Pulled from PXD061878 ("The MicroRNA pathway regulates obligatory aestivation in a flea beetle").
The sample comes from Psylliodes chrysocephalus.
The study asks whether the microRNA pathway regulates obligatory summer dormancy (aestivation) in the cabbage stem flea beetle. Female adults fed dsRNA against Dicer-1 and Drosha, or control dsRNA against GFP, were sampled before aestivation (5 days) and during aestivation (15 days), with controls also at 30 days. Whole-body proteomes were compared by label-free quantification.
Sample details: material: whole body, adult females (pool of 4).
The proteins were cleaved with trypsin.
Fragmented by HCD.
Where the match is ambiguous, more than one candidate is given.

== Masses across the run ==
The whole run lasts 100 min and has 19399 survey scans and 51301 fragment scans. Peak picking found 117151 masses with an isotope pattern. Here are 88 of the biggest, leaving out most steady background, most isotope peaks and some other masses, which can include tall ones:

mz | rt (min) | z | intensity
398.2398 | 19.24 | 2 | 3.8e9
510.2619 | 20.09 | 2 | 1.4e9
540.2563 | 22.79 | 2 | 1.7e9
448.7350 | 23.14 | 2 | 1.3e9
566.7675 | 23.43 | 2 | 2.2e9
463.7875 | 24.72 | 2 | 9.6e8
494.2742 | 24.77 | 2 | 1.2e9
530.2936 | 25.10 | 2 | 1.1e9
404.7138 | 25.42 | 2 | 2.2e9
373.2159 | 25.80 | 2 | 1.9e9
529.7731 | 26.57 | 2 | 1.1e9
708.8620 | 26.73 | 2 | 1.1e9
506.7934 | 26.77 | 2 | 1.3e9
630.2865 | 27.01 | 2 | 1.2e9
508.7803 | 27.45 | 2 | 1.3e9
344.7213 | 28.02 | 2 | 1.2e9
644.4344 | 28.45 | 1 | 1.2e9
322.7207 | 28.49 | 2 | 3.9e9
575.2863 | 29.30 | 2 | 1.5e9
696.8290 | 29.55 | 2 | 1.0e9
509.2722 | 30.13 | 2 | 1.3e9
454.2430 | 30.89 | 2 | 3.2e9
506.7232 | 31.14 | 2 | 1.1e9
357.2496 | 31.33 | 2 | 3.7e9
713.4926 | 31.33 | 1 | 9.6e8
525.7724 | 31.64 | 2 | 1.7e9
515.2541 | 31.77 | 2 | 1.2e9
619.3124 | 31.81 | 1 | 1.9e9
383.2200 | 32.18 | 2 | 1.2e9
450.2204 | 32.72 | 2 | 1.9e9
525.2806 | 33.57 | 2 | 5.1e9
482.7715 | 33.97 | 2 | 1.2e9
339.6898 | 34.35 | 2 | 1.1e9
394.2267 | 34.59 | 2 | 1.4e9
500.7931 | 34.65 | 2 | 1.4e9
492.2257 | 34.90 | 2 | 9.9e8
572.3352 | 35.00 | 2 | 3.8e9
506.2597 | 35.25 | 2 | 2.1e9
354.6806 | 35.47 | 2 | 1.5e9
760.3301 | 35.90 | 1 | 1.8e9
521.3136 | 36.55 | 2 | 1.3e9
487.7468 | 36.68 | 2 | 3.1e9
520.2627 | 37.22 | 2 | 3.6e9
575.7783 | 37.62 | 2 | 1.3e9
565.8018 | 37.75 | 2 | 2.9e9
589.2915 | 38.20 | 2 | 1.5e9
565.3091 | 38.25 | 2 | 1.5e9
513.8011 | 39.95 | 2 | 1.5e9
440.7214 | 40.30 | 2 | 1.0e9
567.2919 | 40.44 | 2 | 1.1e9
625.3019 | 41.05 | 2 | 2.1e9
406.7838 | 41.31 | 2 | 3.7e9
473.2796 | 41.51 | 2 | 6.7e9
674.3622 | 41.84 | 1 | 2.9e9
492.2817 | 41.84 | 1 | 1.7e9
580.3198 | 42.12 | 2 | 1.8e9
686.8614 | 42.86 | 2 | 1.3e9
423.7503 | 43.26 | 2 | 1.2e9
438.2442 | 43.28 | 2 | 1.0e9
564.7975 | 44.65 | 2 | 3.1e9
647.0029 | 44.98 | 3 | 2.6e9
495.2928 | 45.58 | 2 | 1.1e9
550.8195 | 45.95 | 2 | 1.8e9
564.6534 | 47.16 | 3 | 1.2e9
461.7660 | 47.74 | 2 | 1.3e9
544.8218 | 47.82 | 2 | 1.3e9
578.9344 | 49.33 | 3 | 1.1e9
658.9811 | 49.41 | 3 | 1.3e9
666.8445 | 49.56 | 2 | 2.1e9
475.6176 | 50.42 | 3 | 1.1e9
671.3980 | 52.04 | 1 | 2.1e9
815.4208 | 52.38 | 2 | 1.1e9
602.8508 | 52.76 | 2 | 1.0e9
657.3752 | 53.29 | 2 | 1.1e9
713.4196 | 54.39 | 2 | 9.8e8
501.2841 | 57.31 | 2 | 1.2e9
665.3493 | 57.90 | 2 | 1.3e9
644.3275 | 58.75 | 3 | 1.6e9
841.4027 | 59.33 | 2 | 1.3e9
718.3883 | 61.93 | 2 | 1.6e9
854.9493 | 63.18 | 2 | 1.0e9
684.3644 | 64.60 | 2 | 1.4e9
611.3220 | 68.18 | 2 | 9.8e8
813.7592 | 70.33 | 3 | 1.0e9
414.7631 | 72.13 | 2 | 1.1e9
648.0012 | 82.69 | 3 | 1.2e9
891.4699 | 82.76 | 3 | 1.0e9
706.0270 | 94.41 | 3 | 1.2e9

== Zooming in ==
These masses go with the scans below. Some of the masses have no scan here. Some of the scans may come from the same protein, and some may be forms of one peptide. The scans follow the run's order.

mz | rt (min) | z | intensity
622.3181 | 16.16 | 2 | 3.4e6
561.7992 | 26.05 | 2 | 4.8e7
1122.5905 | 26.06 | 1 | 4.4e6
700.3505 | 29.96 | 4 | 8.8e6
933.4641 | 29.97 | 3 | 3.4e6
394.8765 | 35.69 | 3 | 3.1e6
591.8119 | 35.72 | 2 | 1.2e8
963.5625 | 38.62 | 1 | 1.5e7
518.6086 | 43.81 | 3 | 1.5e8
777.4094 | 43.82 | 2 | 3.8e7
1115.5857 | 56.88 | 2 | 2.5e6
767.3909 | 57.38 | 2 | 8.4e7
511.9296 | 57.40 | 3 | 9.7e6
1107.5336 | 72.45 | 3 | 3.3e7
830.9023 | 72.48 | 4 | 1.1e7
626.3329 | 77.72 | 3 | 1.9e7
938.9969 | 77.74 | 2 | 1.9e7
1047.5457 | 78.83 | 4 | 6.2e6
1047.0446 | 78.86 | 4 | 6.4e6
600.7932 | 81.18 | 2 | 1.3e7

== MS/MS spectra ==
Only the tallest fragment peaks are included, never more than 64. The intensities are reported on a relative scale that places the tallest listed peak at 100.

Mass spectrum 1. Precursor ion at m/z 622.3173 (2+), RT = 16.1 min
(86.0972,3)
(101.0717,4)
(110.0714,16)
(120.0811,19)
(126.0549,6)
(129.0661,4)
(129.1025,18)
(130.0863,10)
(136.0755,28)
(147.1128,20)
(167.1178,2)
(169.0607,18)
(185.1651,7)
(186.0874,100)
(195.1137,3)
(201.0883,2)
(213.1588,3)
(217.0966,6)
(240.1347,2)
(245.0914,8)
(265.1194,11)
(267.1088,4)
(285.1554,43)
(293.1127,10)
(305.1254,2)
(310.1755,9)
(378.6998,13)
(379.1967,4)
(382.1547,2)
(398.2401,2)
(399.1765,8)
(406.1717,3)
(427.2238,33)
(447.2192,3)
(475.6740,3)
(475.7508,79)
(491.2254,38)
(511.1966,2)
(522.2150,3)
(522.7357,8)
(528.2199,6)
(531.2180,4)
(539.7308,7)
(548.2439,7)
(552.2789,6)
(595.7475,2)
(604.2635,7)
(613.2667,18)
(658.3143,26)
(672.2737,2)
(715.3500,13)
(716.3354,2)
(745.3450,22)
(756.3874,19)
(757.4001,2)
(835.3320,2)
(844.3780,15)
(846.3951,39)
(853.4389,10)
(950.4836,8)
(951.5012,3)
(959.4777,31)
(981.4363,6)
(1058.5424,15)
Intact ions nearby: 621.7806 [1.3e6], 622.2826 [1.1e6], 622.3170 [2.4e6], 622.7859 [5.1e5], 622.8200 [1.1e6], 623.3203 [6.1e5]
Fragment ions:
y1+ +K: 147.1128
y4+ +GQD: 447.2192
y6+ +PN: 658.3143
y7+ +S: 745.3450
y8+ +T: 846.3951
y9+ +L: 959.4777
y10+ +V: 1058.5424
b2+ +GQ: 186.0874
b3+ +V: 285.1554
b4+ +L: 398.2401
y1-H2O+: 129.1025
y1-NH3+: 130.0863
b2-NH3+: 169.0607
L/I immonium: 86.0972
Q immonium: 101.0717
First choice: GQVLTSPNGQDK (firm, 99%)

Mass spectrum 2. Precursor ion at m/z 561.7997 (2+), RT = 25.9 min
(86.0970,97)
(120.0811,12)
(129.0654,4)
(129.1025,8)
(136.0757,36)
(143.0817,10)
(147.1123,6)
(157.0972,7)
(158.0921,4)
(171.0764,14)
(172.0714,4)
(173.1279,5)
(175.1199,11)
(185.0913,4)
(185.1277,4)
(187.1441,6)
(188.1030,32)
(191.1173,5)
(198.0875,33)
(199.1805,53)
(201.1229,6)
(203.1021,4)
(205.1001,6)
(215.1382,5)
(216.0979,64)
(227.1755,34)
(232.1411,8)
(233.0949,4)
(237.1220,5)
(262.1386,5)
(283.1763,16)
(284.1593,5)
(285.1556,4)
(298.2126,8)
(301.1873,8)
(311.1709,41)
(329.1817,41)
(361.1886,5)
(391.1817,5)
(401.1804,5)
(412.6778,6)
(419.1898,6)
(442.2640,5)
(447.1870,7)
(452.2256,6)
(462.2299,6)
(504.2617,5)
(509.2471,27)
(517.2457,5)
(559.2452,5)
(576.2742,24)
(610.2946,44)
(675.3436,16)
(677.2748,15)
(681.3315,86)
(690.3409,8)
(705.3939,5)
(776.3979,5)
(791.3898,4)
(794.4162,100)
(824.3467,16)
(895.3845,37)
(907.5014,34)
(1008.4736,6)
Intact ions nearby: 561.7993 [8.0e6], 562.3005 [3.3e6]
Fragment ions:
y1+ +R: 175.1199
y2+ +G: 232.1411
y4+ +GY: 452.2256
y5+ +G: 509.2471
y6+ +T: 610.2946
y7+ +A: 681.3315
y8+ +L: 794.4162
y9+ +I: 907.5014
b2+ +NT: 216.0979
b3+ +I: 329.1817
b4+ +L: 442.2640
y1-NH3+: 158.0921
b2-H2O+: 198.0875
b3-H2O+: 311.1709
a2+: 188.1030
a3+: 301.1873
int. LA: 185.1277
int. TI-CO: 187.1441
int. IL-CO: 199.1805
int. TI: 215.1382
int. IL: 227.1755
int. ILA: 298.2126
L/I immonium: 86.0970
Y immonium: 136.0757
First choice: NTILATGGYGR (firm, 99%)

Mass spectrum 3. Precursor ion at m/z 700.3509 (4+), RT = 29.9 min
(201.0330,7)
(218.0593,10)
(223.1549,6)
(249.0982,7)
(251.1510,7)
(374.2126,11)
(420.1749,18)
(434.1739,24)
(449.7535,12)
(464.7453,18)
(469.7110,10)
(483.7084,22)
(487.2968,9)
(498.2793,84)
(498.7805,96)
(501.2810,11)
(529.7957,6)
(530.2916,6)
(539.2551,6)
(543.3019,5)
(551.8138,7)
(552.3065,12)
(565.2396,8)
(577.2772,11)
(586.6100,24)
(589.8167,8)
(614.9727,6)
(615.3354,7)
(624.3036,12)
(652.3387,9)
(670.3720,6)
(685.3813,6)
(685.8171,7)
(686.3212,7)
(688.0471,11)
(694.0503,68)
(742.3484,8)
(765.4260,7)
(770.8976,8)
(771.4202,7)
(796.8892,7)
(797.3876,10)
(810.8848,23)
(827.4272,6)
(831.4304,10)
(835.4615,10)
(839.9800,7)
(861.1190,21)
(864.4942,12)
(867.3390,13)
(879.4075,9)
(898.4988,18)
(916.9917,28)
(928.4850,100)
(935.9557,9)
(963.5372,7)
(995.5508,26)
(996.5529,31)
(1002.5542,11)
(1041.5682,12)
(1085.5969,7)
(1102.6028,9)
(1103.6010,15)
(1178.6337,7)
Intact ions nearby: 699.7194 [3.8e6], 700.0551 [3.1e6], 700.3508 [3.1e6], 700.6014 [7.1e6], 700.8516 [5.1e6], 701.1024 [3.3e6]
Fragment ions:
y3+ +AQR: 374.2126
y4+ +L: 487.2968
y7+ +SEQ: 831.4304
y8+ +P: 928.4850
y8++: 464.7453
y9+ +L: 1041.5682
y10+ +H: 1178.6337
y10++: 589.8167
y14++: 835.4615
y15++ +Y: 916.9917
y19+++: 771.4202
y22+++ +GPD: 861.1190
b2+ +GC(cam): 218.0593
b8+: 867.3390
b8++: 434.1739
b9++ +V: 483.7084
b10++ +Y: 565.2396
b12++ +LQ: 685.8171
b13++ +L: 742.3484
b14++ +H: 810.8848
b15++ +H: 879.4075
b15+++: 586.6100
b16++ +L: 935.9557
b16+++: 624.3036
int. LH-CO: 223.1549
int. LH: 251.1510
b12++ iso1: 686.3212
First choice: GC(cam)GPDKDHVYLQLHHLPSEQLAQR (firm, 99%)
Probably mixed in: ATASAHIIVHTPPEVTVTPR/3 at m/z 699.72, with b6+ 539.2551, b7+ 652.3387, b8+ 765.4260, b9+ 864.4942, y8+ 898.4988, y9+ 995.5508, b11+ 1102.6028

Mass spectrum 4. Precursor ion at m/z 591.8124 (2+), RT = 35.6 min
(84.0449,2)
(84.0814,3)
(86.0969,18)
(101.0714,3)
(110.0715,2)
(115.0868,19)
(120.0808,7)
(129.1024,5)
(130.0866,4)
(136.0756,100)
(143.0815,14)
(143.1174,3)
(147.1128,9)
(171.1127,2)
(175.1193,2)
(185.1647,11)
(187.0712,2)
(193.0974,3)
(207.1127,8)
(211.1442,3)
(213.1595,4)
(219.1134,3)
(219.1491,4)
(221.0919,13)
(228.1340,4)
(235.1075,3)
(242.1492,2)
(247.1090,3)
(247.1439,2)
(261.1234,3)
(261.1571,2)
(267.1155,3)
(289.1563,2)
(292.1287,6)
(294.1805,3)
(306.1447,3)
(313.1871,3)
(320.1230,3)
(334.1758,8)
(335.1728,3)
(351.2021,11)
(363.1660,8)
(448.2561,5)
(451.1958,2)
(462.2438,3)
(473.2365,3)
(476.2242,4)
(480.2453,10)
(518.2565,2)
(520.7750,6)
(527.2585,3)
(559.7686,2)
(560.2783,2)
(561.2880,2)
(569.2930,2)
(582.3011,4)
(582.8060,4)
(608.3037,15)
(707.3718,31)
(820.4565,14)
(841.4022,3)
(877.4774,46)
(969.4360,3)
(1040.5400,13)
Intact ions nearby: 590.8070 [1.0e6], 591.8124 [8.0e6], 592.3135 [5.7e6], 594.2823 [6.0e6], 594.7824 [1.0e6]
Fragment ions:
y1+ +K: 147.1128
y2+ +F: 294.1805
y3+ +G: 351.2021
y4+ +E: 480.2453
y5+ +Q: 608.3037
y6+ +V: 707.3718
y7+ +L: 820.4565
y8+ +G: 877.4774
y9+ +Y: 1040.5400
y9++: 520.7750
b2+ +AA: 143.0815
b3+ +Y: 306.1447
b4+ +G: 363.1660
y1-H2O+: 129.1024
y1-NH3+: 130.0866
y3-NH3+: 334.1758
a2+: 115.0868
a4+: 335.1728
precursor-H2O++: 582.8060
int. GL-CO: 143.1174
int. GL: 171.1127
int. LV-CO: 185.1647
int. EG: 187.0712
int. YG-CO: 193.0974
int. AY-CO: 207.1127
int. LV: 213.1595
int. YG: 221.0919
int. VQ: 228.1340
int. AY: 235.1075
int. AYG: 292.1287
E-H2O immonium: 84.0449
K-NH3 immonium: 84.0814
L/I immonium: 86.0969
Q immonium: 101.0714
F immonium: 120.0808
Y immonium: 136.0756
First choice: AAYGLVQEGFK (firm, 99%)

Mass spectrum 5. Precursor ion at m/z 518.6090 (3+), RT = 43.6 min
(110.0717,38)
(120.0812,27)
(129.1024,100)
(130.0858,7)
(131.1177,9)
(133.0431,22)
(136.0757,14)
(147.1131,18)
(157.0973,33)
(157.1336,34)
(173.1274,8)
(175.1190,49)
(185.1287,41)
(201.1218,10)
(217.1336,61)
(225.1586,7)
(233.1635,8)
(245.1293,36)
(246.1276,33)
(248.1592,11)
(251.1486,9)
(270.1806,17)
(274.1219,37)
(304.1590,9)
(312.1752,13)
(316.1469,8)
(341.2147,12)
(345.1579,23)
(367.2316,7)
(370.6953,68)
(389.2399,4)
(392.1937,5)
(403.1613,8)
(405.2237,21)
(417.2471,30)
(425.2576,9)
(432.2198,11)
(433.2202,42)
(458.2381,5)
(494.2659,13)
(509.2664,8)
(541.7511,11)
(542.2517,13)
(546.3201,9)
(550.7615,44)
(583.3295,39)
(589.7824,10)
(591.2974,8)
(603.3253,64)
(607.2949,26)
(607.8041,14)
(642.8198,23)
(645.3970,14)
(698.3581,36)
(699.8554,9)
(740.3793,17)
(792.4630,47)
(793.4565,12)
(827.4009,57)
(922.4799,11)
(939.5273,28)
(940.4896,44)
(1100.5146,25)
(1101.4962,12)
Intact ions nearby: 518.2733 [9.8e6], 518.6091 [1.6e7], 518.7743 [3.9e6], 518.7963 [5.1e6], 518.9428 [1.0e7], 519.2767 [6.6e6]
Fragment ions:
y1+ +R: 175.1190
y2+ +H: 312.1752
y3+ +L: 425.2576
y5+ +GT: 583.3295
y6+ +D: 698.3581
y7+ +E: 827.4009
y8+ +L: 940.4896
y9+ +C(cam): 1100.5146
y9++: 550.7615
y10++ +L: 607.2949
y11++ +A: 642.8198
b2+ +GV: 157.0973
b3+ +I: 270.1806
b4+ +A: 341.2147
y8-H2O+: 922.4799
y9-H2O++: 541.7511
y9-NH3++: 542.2517
y13-NH3++: 740.3793
a2+: 129.1024
int. IA-CO: 157.1336
int. IA: 185.1287
int. LC(cam)-CO: 246.1276
int. LH: 251.1486
int. LC(cam): 274.1219
int. ALC(cam): 345.1579
int. C(cam)LE: 403.1613
H immonium: 110.0717
C(cam) immonium: 133.0431
First choice: GVIALC(cam)LEDGTLHR (firm, 99%)

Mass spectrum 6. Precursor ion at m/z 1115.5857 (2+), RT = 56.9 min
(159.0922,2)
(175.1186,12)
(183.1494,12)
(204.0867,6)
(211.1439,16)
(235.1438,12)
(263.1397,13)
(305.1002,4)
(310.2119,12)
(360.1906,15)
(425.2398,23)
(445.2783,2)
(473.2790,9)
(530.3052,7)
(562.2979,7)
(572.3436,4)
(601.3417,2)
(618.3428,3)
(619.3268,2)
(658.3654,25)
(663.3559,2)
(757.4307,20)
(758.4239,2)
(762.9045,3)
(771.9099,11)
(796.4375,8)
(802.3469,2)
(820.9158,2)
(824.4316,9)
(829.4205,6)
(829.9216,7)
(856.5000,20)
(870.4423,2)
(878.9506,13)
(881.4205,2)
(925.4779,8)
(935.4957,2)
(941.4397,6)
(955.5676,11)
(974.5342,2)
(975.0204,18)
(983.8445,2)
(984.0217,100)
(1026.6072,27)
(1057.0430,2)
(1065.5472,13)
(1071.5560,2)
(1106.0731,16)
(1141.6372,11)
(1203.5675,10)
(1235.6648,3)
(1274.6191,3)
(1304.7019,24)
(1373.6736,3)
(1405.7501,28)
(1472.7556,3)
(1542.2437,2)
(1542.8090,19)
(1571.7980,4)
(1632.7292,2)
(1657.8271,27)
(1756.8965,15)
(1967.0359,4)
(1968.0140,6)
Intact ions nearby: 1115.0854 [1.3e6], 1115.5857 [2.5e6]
Fragment ions:
y1+ +R: 175.1186
y6+: 530.3052
y7+ +A: 601.3417
y8+ +G: 658.3654
y9+ +V: 757.4307
y10+ +V: 856.5000
y11+ +V: 955.5676
y12+ +A: 1026.6072
y13+ +D: 1141.6372
y14+ +Y: 1304.7019
y15+ +T: 1405.7501
y16+ +H: 1542.8090
y16++: 771.9099
y17+ +D: 1657.8271
y17++: 829.4205
y19++ +IV: 935.4957
y20+ +P: 1967.0359
y20++: 984.0217
y21++ +Y: 1065.5472
b2+ +VY: 263.1397
b3+ +P: 360.1906
b4+ +I: 473.2790
b5+ +V: 572.3436
b7+ +DH: 824.4316
b8+ +T: 925.4779
b10+ +YD: 1203.5675
b11+ +A: 1274.6191
b12+ +V: 1373.6736
b13+ +V: 1472.7556
b14+ +V: 1571.7980
b17+ +GAG: 1756.8965
b17++: 878.9506
y16-H2O++: 762.9045
y17-NH3++: 820.9158
y18-NH3++: 870.4423
y20-H2O++: 975.0204
y21-NH3++: 1057.0430
a2+: 235.1438
a4+: 445.2783
a7+: 796.4375
precursor-H2O++: 1106.0731
int. PI-CO: 183.1494
int. PI: 211.1439
int. PIV: 310.2119
int. PIVD: 425.2398
int. PIVDH: 562.2979
y17++ iso1: 829.9216
First choice: VYPIVDHTYDAVVVGAGGAGLR isolated at M+1 (firm, 99%)

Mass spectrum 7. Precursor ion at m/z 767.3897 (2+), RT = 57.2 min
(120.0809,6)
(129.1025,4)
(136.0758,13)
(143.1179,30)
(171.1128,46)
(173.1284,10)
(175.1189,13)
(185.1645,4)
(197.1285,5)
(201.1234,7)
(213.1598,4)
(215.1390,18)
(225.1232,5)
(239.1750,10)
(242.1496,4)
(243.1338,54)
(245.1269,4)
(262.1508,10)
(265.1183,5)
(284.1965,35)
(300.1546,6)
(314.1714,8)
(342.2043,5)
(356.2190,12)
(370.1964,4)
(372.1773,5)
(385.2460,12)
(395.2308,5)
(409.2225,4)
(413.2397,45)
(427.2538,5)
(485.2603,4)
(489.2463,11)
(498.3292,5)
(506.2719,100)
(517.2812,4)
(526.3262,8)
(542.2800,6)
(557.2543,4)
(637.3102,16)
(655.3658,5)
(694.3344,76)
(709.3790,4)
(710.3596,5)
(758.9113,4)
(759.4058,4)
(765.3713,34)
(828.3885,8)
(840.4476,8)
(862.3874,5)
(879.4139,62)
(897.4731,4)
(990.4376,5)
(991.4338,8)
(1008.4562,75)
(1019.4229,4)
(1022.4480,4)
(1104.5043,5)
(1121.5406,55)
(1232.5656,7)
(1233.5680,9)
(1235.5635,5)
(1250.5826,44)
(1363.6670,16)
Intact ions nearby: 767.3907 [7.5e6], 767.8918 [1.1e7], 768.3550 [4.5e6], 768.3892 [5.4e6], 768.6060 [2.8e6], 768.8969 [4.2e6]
Fragment ions:
y1+ +R: 175.1189
y2+ +S: 262.1508
y3+ +F: 409.2225
y4+ +P: 506.2719
y5+ +M: 637.3102
y6+ +G: 694.3344
y7+ +A: 765.3713
y8+ +N: 879.4139
y9+ +E: 1008.4562
y10+ +L: 1121.5406
y11+ +E: 1250.5826
y12+ +I: 1363.6670
b2+ +AV: 171.1128
b3+ +I: 284.1965
b4+ +E: 413.2397
b5+ +L: 526.3262
b6+ +E: 655.3658
b8+ +NA: 840.4476
b9+ +G: 897.4731
y2-NH3+: 245.1269
y4-NH3+: 489.2463
y8-NH3+: 862.3874
y9-H2O+: 990.4376
y9-NH3+: 991.4338
y10-NH3+: 1104.5043
y11-H2O+: 1232.5656
y11-NH3+: 1233.5680
b4-H2O+: 395.2308
a2+: 143.1179
a4+: 385.2460
a5+: 498.3292
int. VI-CO: 185.1645
int. VI: 213.1598
int. IE-CO: 215.1390
int. IE-H2O: 225.1232
int. IE: 243.1338
int. VIE: 342.2043
int. IEL: 356.2190
int. ELE: 372.1773
int. IELE: 485.2603
F immonium: 120.0809
First choice: AVIELENAGMPFSR (firm, 99%)

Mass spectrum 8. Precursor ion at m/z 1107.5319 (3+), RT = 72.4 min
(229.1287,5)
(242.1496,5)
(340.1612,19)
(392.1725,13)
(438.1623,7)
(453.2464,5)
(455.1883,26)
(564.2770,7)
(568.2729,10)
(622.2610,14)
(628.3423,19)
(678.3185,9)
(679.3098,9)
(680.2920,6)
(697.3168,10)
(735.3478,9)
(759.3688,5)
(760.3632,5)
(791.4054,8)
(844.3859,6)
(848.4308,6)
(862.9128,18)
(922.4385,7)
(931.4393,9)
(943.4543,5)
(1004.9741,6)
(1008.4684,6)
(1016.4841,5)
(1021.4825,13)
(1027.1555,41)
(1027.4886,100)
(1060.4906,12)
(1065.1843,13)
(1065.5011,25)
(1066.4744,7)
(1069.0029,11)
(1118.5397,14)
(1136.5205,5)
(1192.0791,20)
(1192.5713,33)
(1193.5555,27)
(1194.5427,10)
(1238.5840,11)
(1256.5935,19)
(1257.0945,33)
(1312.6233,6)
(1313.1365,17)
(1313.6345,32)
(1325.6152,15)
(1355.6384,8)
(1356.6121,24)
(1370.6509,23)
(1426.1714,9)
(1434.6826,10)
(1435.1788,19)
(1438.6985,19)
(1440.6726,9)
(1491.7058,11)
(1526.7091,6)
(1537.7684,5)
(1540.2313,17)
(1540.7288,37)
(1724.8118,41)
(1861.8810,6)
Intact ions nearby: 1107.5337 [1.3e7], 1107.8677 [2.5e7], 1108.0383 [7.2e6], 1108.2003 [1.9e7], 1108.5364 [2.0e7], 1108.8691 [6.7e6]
Fragment ions:
y3+ +GC(cam)R: 392.1725
y5+ +TE: 622.2610
y6+ +I: 735.3478
y7+ +L: 848.4308
y8+ +C(cam): 1008.4684
y10+ +AG: 1136.5205
y11+ +G: 1193.5555
y12+ +Y: 1356.6121
y14+ +GI: 1526.7091
y16+ +PT: 1724.8118
y16++: 862.9128
y17+ +H: 1861.8810
y17++: 931.4393
y18++ +F: 1004.9741
y19++ +Q: 1069.0029
y20++ +V: 1118.5397
y21++ +F: 1192.0791
y22++ +E: 1256.5935
y23++ +L: 1313.1365
y24++ +D: 1370.6509
y25++ +Q: 1434.6826
y26++ +N: 1491.7058
y27++ +P: 1540.2313
y27+++: 1027.1555
b3+ +AGL: 242.1496
b5+ +PN: 453.2464
y17-H2O++: 922.4385
y19-NH3++: 1060.4906
y25-NH3++: 1426.1714
b6-NH3+: 564.2770
b7-H2O+: 678.3185
b7-NH3+: 679.3098
b8-H2O+: 791.4054
int. PNQ: 340.1612
int. PNQD: 455.1883
int. PNQDL: 568.2729
int. PNQDLE: 697.3168
y27+++ iso1: 1027.4886
y21++ iso1: 1192.5713
y22++ iso1: 1257.0945
y23++ iso1: 1313.6345
y25++ iso1: 1435.1788
y27++ iso1: 1540.7288
First choice: AGLPNQDLEFVQFHPTGIYGAGC(cam)LITEGC(cam)R (firm, 99%)

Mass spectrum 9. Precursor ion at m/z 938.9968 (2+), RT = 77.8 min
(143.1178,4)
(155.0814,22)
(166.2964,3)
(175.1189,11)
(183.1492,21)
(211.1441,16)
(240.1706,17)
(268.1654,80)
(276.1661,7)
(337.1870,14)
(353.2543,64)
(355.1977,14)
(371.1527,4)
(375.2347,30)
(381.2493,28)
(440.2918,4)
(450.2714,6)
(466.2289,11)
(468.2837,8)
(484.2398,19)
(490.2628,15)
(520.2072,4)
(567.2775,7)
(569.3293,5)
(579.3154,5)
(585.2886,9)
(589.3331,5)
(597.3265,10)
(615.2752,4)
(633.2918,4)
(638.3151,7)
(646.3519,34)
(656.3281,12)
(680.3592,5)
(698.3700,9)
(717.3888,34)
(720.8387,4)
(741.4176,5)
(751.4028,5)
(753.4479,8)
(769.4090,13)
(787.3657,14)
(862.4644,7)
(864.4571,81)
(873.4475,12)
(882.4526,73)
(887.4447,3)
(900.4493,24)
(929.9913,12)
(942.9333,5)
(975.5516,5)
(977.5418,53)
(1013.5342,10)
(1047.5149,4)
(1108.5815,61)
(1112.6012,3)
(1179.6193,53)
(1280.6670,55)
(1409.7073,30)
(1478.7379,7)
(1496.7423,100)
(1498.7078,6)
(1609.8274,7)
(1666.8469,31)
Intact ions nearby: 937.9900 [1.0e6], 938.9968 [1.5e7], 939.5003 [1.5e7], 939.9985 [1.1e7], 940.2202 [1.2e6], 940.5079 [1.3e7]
Fragment ions:
y1+ +R: 175.1189
y2+ +T: 276.1661
y3+ +V: 375.2347
y4+ +D: 490.2628
y5+ +V: 589.3331
y6+ +G: 646.3519
y7+ +A: 717.3888
y8+ +F: 864.4571
y9+ +I: 977.5418
y10+ +M: 1108.5815
y11+ +A: 1179.6193
y12+ +T: 1280.6670
y13+ +E: 1409.7073
y14+ +S: 1496.7423
y15+ +I: 1609.8274
y16+ +G: 1666.8469
y17++ +P: 882.4526
b2+ +LP: 211.1441
b3+ +G: 268.1654
b4+ +I: 381.2493
b5+ +S: 468.2837
b6+ +E: 597.3265
b7+ +T: 698.3700
b8+ +A: 769.4090
b9+ +M: 900.4493
b10+ +I: 1013.5342
y14-H2O+: 1478.7379
y17-H2O++: 873.4475
b5-H2O+: 450.2714
b6-H2O+: 579.3154
b7-H2O+: 680.3592
b8-H2O+: 751.4028
a2+: 183.1492
a3+: 240.1706
a4+: 353.2543
a6+: 569.3293
a8+: 741.4176
precursor-H2O++: 929.9913
int. PG: 155.0814
int. PGIS: 355.1977
int. PGISE: 484.2398
int. PGISET: 585.2886
First choice: LPGISETAMIFAGVDVTR (firm, 99%)

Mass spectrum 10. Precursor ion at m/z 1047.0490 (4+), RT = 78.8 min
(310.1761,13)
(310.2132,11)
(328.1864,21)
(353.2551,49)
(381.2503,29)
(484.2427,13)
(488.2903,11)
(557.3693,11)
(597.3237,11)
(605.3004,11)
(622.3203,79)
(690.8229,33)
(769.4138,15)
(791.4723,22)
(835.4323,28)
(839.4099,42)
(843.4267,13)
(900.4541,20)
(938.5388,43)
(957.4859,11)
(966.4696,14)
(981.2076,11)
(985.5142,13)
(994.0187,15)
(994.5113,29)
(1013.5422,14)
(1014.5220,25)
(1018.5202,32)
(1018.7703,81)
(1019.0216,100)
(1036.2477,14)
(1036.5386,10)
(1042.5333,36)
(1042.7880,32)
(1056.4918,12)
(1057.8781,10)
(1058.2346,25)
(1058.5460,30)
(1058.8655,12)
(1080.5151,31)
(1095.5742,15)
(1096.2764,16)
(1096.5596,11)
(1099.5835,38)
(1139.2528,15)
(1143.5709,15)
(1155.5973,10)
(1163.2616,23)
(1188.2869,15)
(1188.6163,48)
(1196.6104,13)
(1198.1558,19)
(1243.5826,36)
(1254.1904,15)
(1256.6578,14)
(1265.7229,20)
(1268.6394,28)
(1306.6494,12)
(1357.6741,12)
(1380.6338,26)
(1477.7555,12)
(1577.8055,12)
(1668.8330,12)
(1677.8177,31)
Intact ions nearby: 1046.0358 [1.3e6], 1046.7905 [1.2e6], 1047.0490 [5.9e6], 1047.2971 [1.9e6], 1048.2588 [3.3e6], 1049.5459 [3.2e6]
Fragment ions:
y2+ +YK: 310.1761
y5+ +PTN: 622.3203
y8+ +GGV: 835.4323
y9+ +M: 966.4696
y10+ +N: 1080.5151
y11+ +Y: 1243.5826
y12+ +H: 1380.6338
y12++: 690.8229
y15+ +PTV: 1677.8177
y15++: 839.4099
y18++ +PVL: 994.0187
y29+++: 1057.8781
y30+++ +I: 1095.5742
y31+++ +M: 1139.2528
y33+++ +TA: 1196.6104
y35+++ +SE: 1268.6394
y38+++ +PGI: 1357.6741
y38++++: 1018.5202
b4+: 381.2503
b6+ +SE: 597.3237
b8+ +TA: 769.4138
b9+ +M: 900.4541
b10+ +I: 1013.5422
b19++: 994.5113
b21++ +PI: 1099.5835
b24++ +PVL: 1254.1904
b28+++: 981.2076
b34+++: 1188.2869
y5-NH3+: 605.3004
y29-NH3++: 1577.8055
b19-H2O++: 985.5142
b23-H2O++: 1188.6163
a4+: 353.2551
precursor-NH3++++: 1042.5333
int. IPV: 310.2132
int. PGISE: 484.2427
y38++++ iso1: 1018.7703
y38++++ iso2: 1019.0216
precursor-NH3++++ iso1: 1042.7880
First choice: LPGISETAMIFAGVDVTREPIPVLPTVHYNMGGVPTNYK isolated at M+1 (good, 90%)

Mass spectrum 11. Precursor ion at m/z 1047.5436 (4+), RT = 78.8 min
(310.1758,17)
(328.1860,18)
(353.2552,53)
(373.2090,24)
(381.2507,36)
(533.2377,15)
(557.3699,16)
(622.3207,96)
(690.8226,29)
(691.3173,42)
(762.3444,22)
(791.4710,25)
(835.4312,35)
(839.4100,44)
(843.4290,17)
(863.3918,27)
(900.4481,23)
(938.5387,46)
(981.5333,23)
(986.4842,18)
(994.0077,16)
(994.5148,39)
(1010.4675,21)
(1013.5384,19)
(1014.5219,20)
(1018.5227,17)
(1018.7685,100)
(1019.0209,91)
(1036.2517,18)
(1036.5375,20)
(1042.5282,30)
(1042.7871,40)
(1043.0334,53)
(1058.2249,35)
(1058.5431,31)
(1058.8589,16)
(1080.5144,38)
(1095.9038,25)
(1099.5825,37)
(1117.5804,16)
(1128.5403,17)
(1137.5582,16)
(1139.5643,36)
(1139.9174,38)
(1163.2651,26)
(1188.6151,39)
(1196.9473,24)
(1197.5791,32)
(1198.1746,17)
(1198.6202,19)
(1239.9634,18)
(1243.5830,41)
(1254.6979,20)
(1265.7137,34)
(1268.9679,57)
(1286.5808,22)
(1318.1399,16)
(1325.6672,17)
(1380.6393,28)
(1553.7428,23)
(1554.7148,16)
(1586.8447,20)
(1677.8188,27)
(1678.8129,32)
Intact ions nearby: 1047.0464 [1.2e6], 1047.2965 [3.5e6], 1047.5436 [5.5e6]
Fragment ions:
y2+ +YK: 310.1758
y5+ +PTN: 622.3207
y8+ +GGV: 835.4312
y10+ +NM: 1080.5144
y11+ +Y: 1243.5830
y12+ +H: 1380.6393
y12++: 690.8226
y15+ +PTV: 1677.8188
y15++: 839.4100
y18++ +PVL: 994.0077
y38++++: 1018.5227
b4+: 381.2507
b9+: 900.4481
b10+ +I: 1013.5384
b19++: 994.5148
b20++ +P: 1043.0334
b21++ +I: 1099.5825
a4+: 353.2552
precursor-NH3++++: 1042.5282
y38++++ iso1: 1018.7685
y38++++ iso2: 1019.0209
precursor-NH3++++ iso1: 1042.7871
y15+ iso1: 1678.8129
First choice: LPGISETAMIFAGVDVTREPIPVLPTVHYNMGGVPTNYK isolated at M+3 (good, 90%)

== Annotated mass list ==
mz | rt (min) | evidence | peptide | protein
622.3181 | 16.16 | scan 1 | GQVLTSPNGQDK | Succinate dehydrogenase [ubiquinone] flavoprotein subunit, mitochondrial (A0A9P0CTY8)
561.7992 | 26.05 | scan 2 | NTILATGGYGR | Succinate dehydrogenase [ubiquinone] flavoprotein subunit, mitochondrial (A0A9P0CTY8)
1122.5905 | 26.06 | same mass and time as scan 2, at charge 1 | NTILATGGYGR | Succinate dehydrogenase [ubiquinone] flavoprotein subunit, mitochondrial (A0A9P0CTY8)
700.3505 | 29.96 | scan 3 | GC(cam)GPDKDHVYLQLHHLPSEQLAQR | Succinate dehydrogenase [ubiquinone] flavoprotein subunit, mitochondrial (A0A9P0CTY8)
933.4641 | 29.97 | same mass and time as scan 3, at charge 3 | GC(cam)GPDKDHVYLQLHHLPSEQLAQR | Succinate dehydrogenase [ubiquinone] flavoprotein subunit, mitochondrial (A0A9P0CTY8)
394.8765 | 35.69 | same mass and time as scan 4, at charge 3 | AAYGLVQEGFK | Succinate dehydrogenase [ubiquinone] flavoprotein subunit, mitochondrial (A0A9P0CTY8)
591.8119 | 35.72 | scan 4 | AAYGLVQEGFK | Succinate dehydrogenase [ubiquinone] flavoprotein subunit, mitochondrial (A0A9P0CTY8)
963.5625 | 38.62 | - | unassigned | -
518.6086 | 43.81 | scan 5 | GVIALC(cam)LEDGTLHR | Succinate dehydrogenase [ubiquinone] flavoprotein subunit, mitochondrial (A0A9P0CTY8)
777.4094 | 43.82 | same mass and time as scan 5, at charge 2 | GVIALC(cam)LEDGTLHR | Succinate dehydrogenase [ubiquinone] flavoprotein subunit, mitochondrial (A0A9P0CTY8)
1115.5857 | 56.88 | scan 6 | VYPIVDHTYDAVVVGAGGAGLR isolated at M+1 | Succinate dehydrogenase [ubiquinone] flavoprotein subunit, mitochondrial (A0A9P0CTY8)
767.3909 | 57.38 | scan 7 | AVIELENAGMPFSR | Succinate dehydrogenase [ubiquinone] flavoprotein subunit, mitochondrial (A0A9P0CTY8)
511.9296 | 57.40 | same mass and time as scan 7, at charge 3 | AVIELENAGMPFSR | Succinate dehydrogenase [ubiquinone] flavoprotein subunit, mitochondrial (A0A9P0CTY8)
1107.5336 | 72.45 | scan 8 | AGLPNQDLEFVQFHPTGIYGAGC(cam)LITEGC(cam)R | Succinate dehydrogenase [ubiquinone] flavoprotein subunit, mitochondrial (A0A9P0CTY8)
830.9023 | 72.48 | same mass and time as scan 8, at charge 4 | AGLPNQDLEFVQFHPTGIYGAGC(cam)LITEGC(cam)R | Succinate dehydrogenase [ubiquinone] flavoprotein subunit, mitochondrial (A0A9P0CTY8)
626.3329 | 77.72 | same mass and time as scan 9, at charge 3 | LPGISETAMIFAGVDVTR | Succinate dehydrogenase [ubiquinone] flavoprotein subunit, mitochondrial (A0A9P0CTY8)
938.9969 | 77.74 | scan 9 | LPGISETAMIFAGVDVTR | Succinate dehydrogenase [ubiquinone] flavoprotein subunit, mitochondrial (A0A9P0CTY8)
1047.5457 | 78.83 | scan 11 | LPGISETAMIFAGVDVTREPIPVLPTVHYNMGGVPTNYK isolated at M+3 | Succinate dehydrogenase [ubiquinone] flavoprotein subunit, mitochondrial (A0A9P0CTY8)
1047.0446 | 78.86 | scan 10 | LPGISETAMIFAGVDVTREPIPVLPTVHYNMGGVPTNYK isolated at M+1 | Succinate dehydrogenase [ubiquinone] flavoprotein subunit, mitochondrial (A0A9P0CTY8)
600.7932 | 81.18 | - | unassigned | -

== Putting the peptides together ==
- Scans 1, 2, 3, 4, 5, 6, 7, 8, 9, 10 and 11: 10 peptides of Succinate dehydrogenase [ubiquinone] flavoprotein subunit, mitochondrial (PSYICH_LOCUS6849, A0A9P0CTY8). These scans cover residues 52-84, 147-160, 231-244, 249-259, 281-310 and 354-428 of its 662 residues.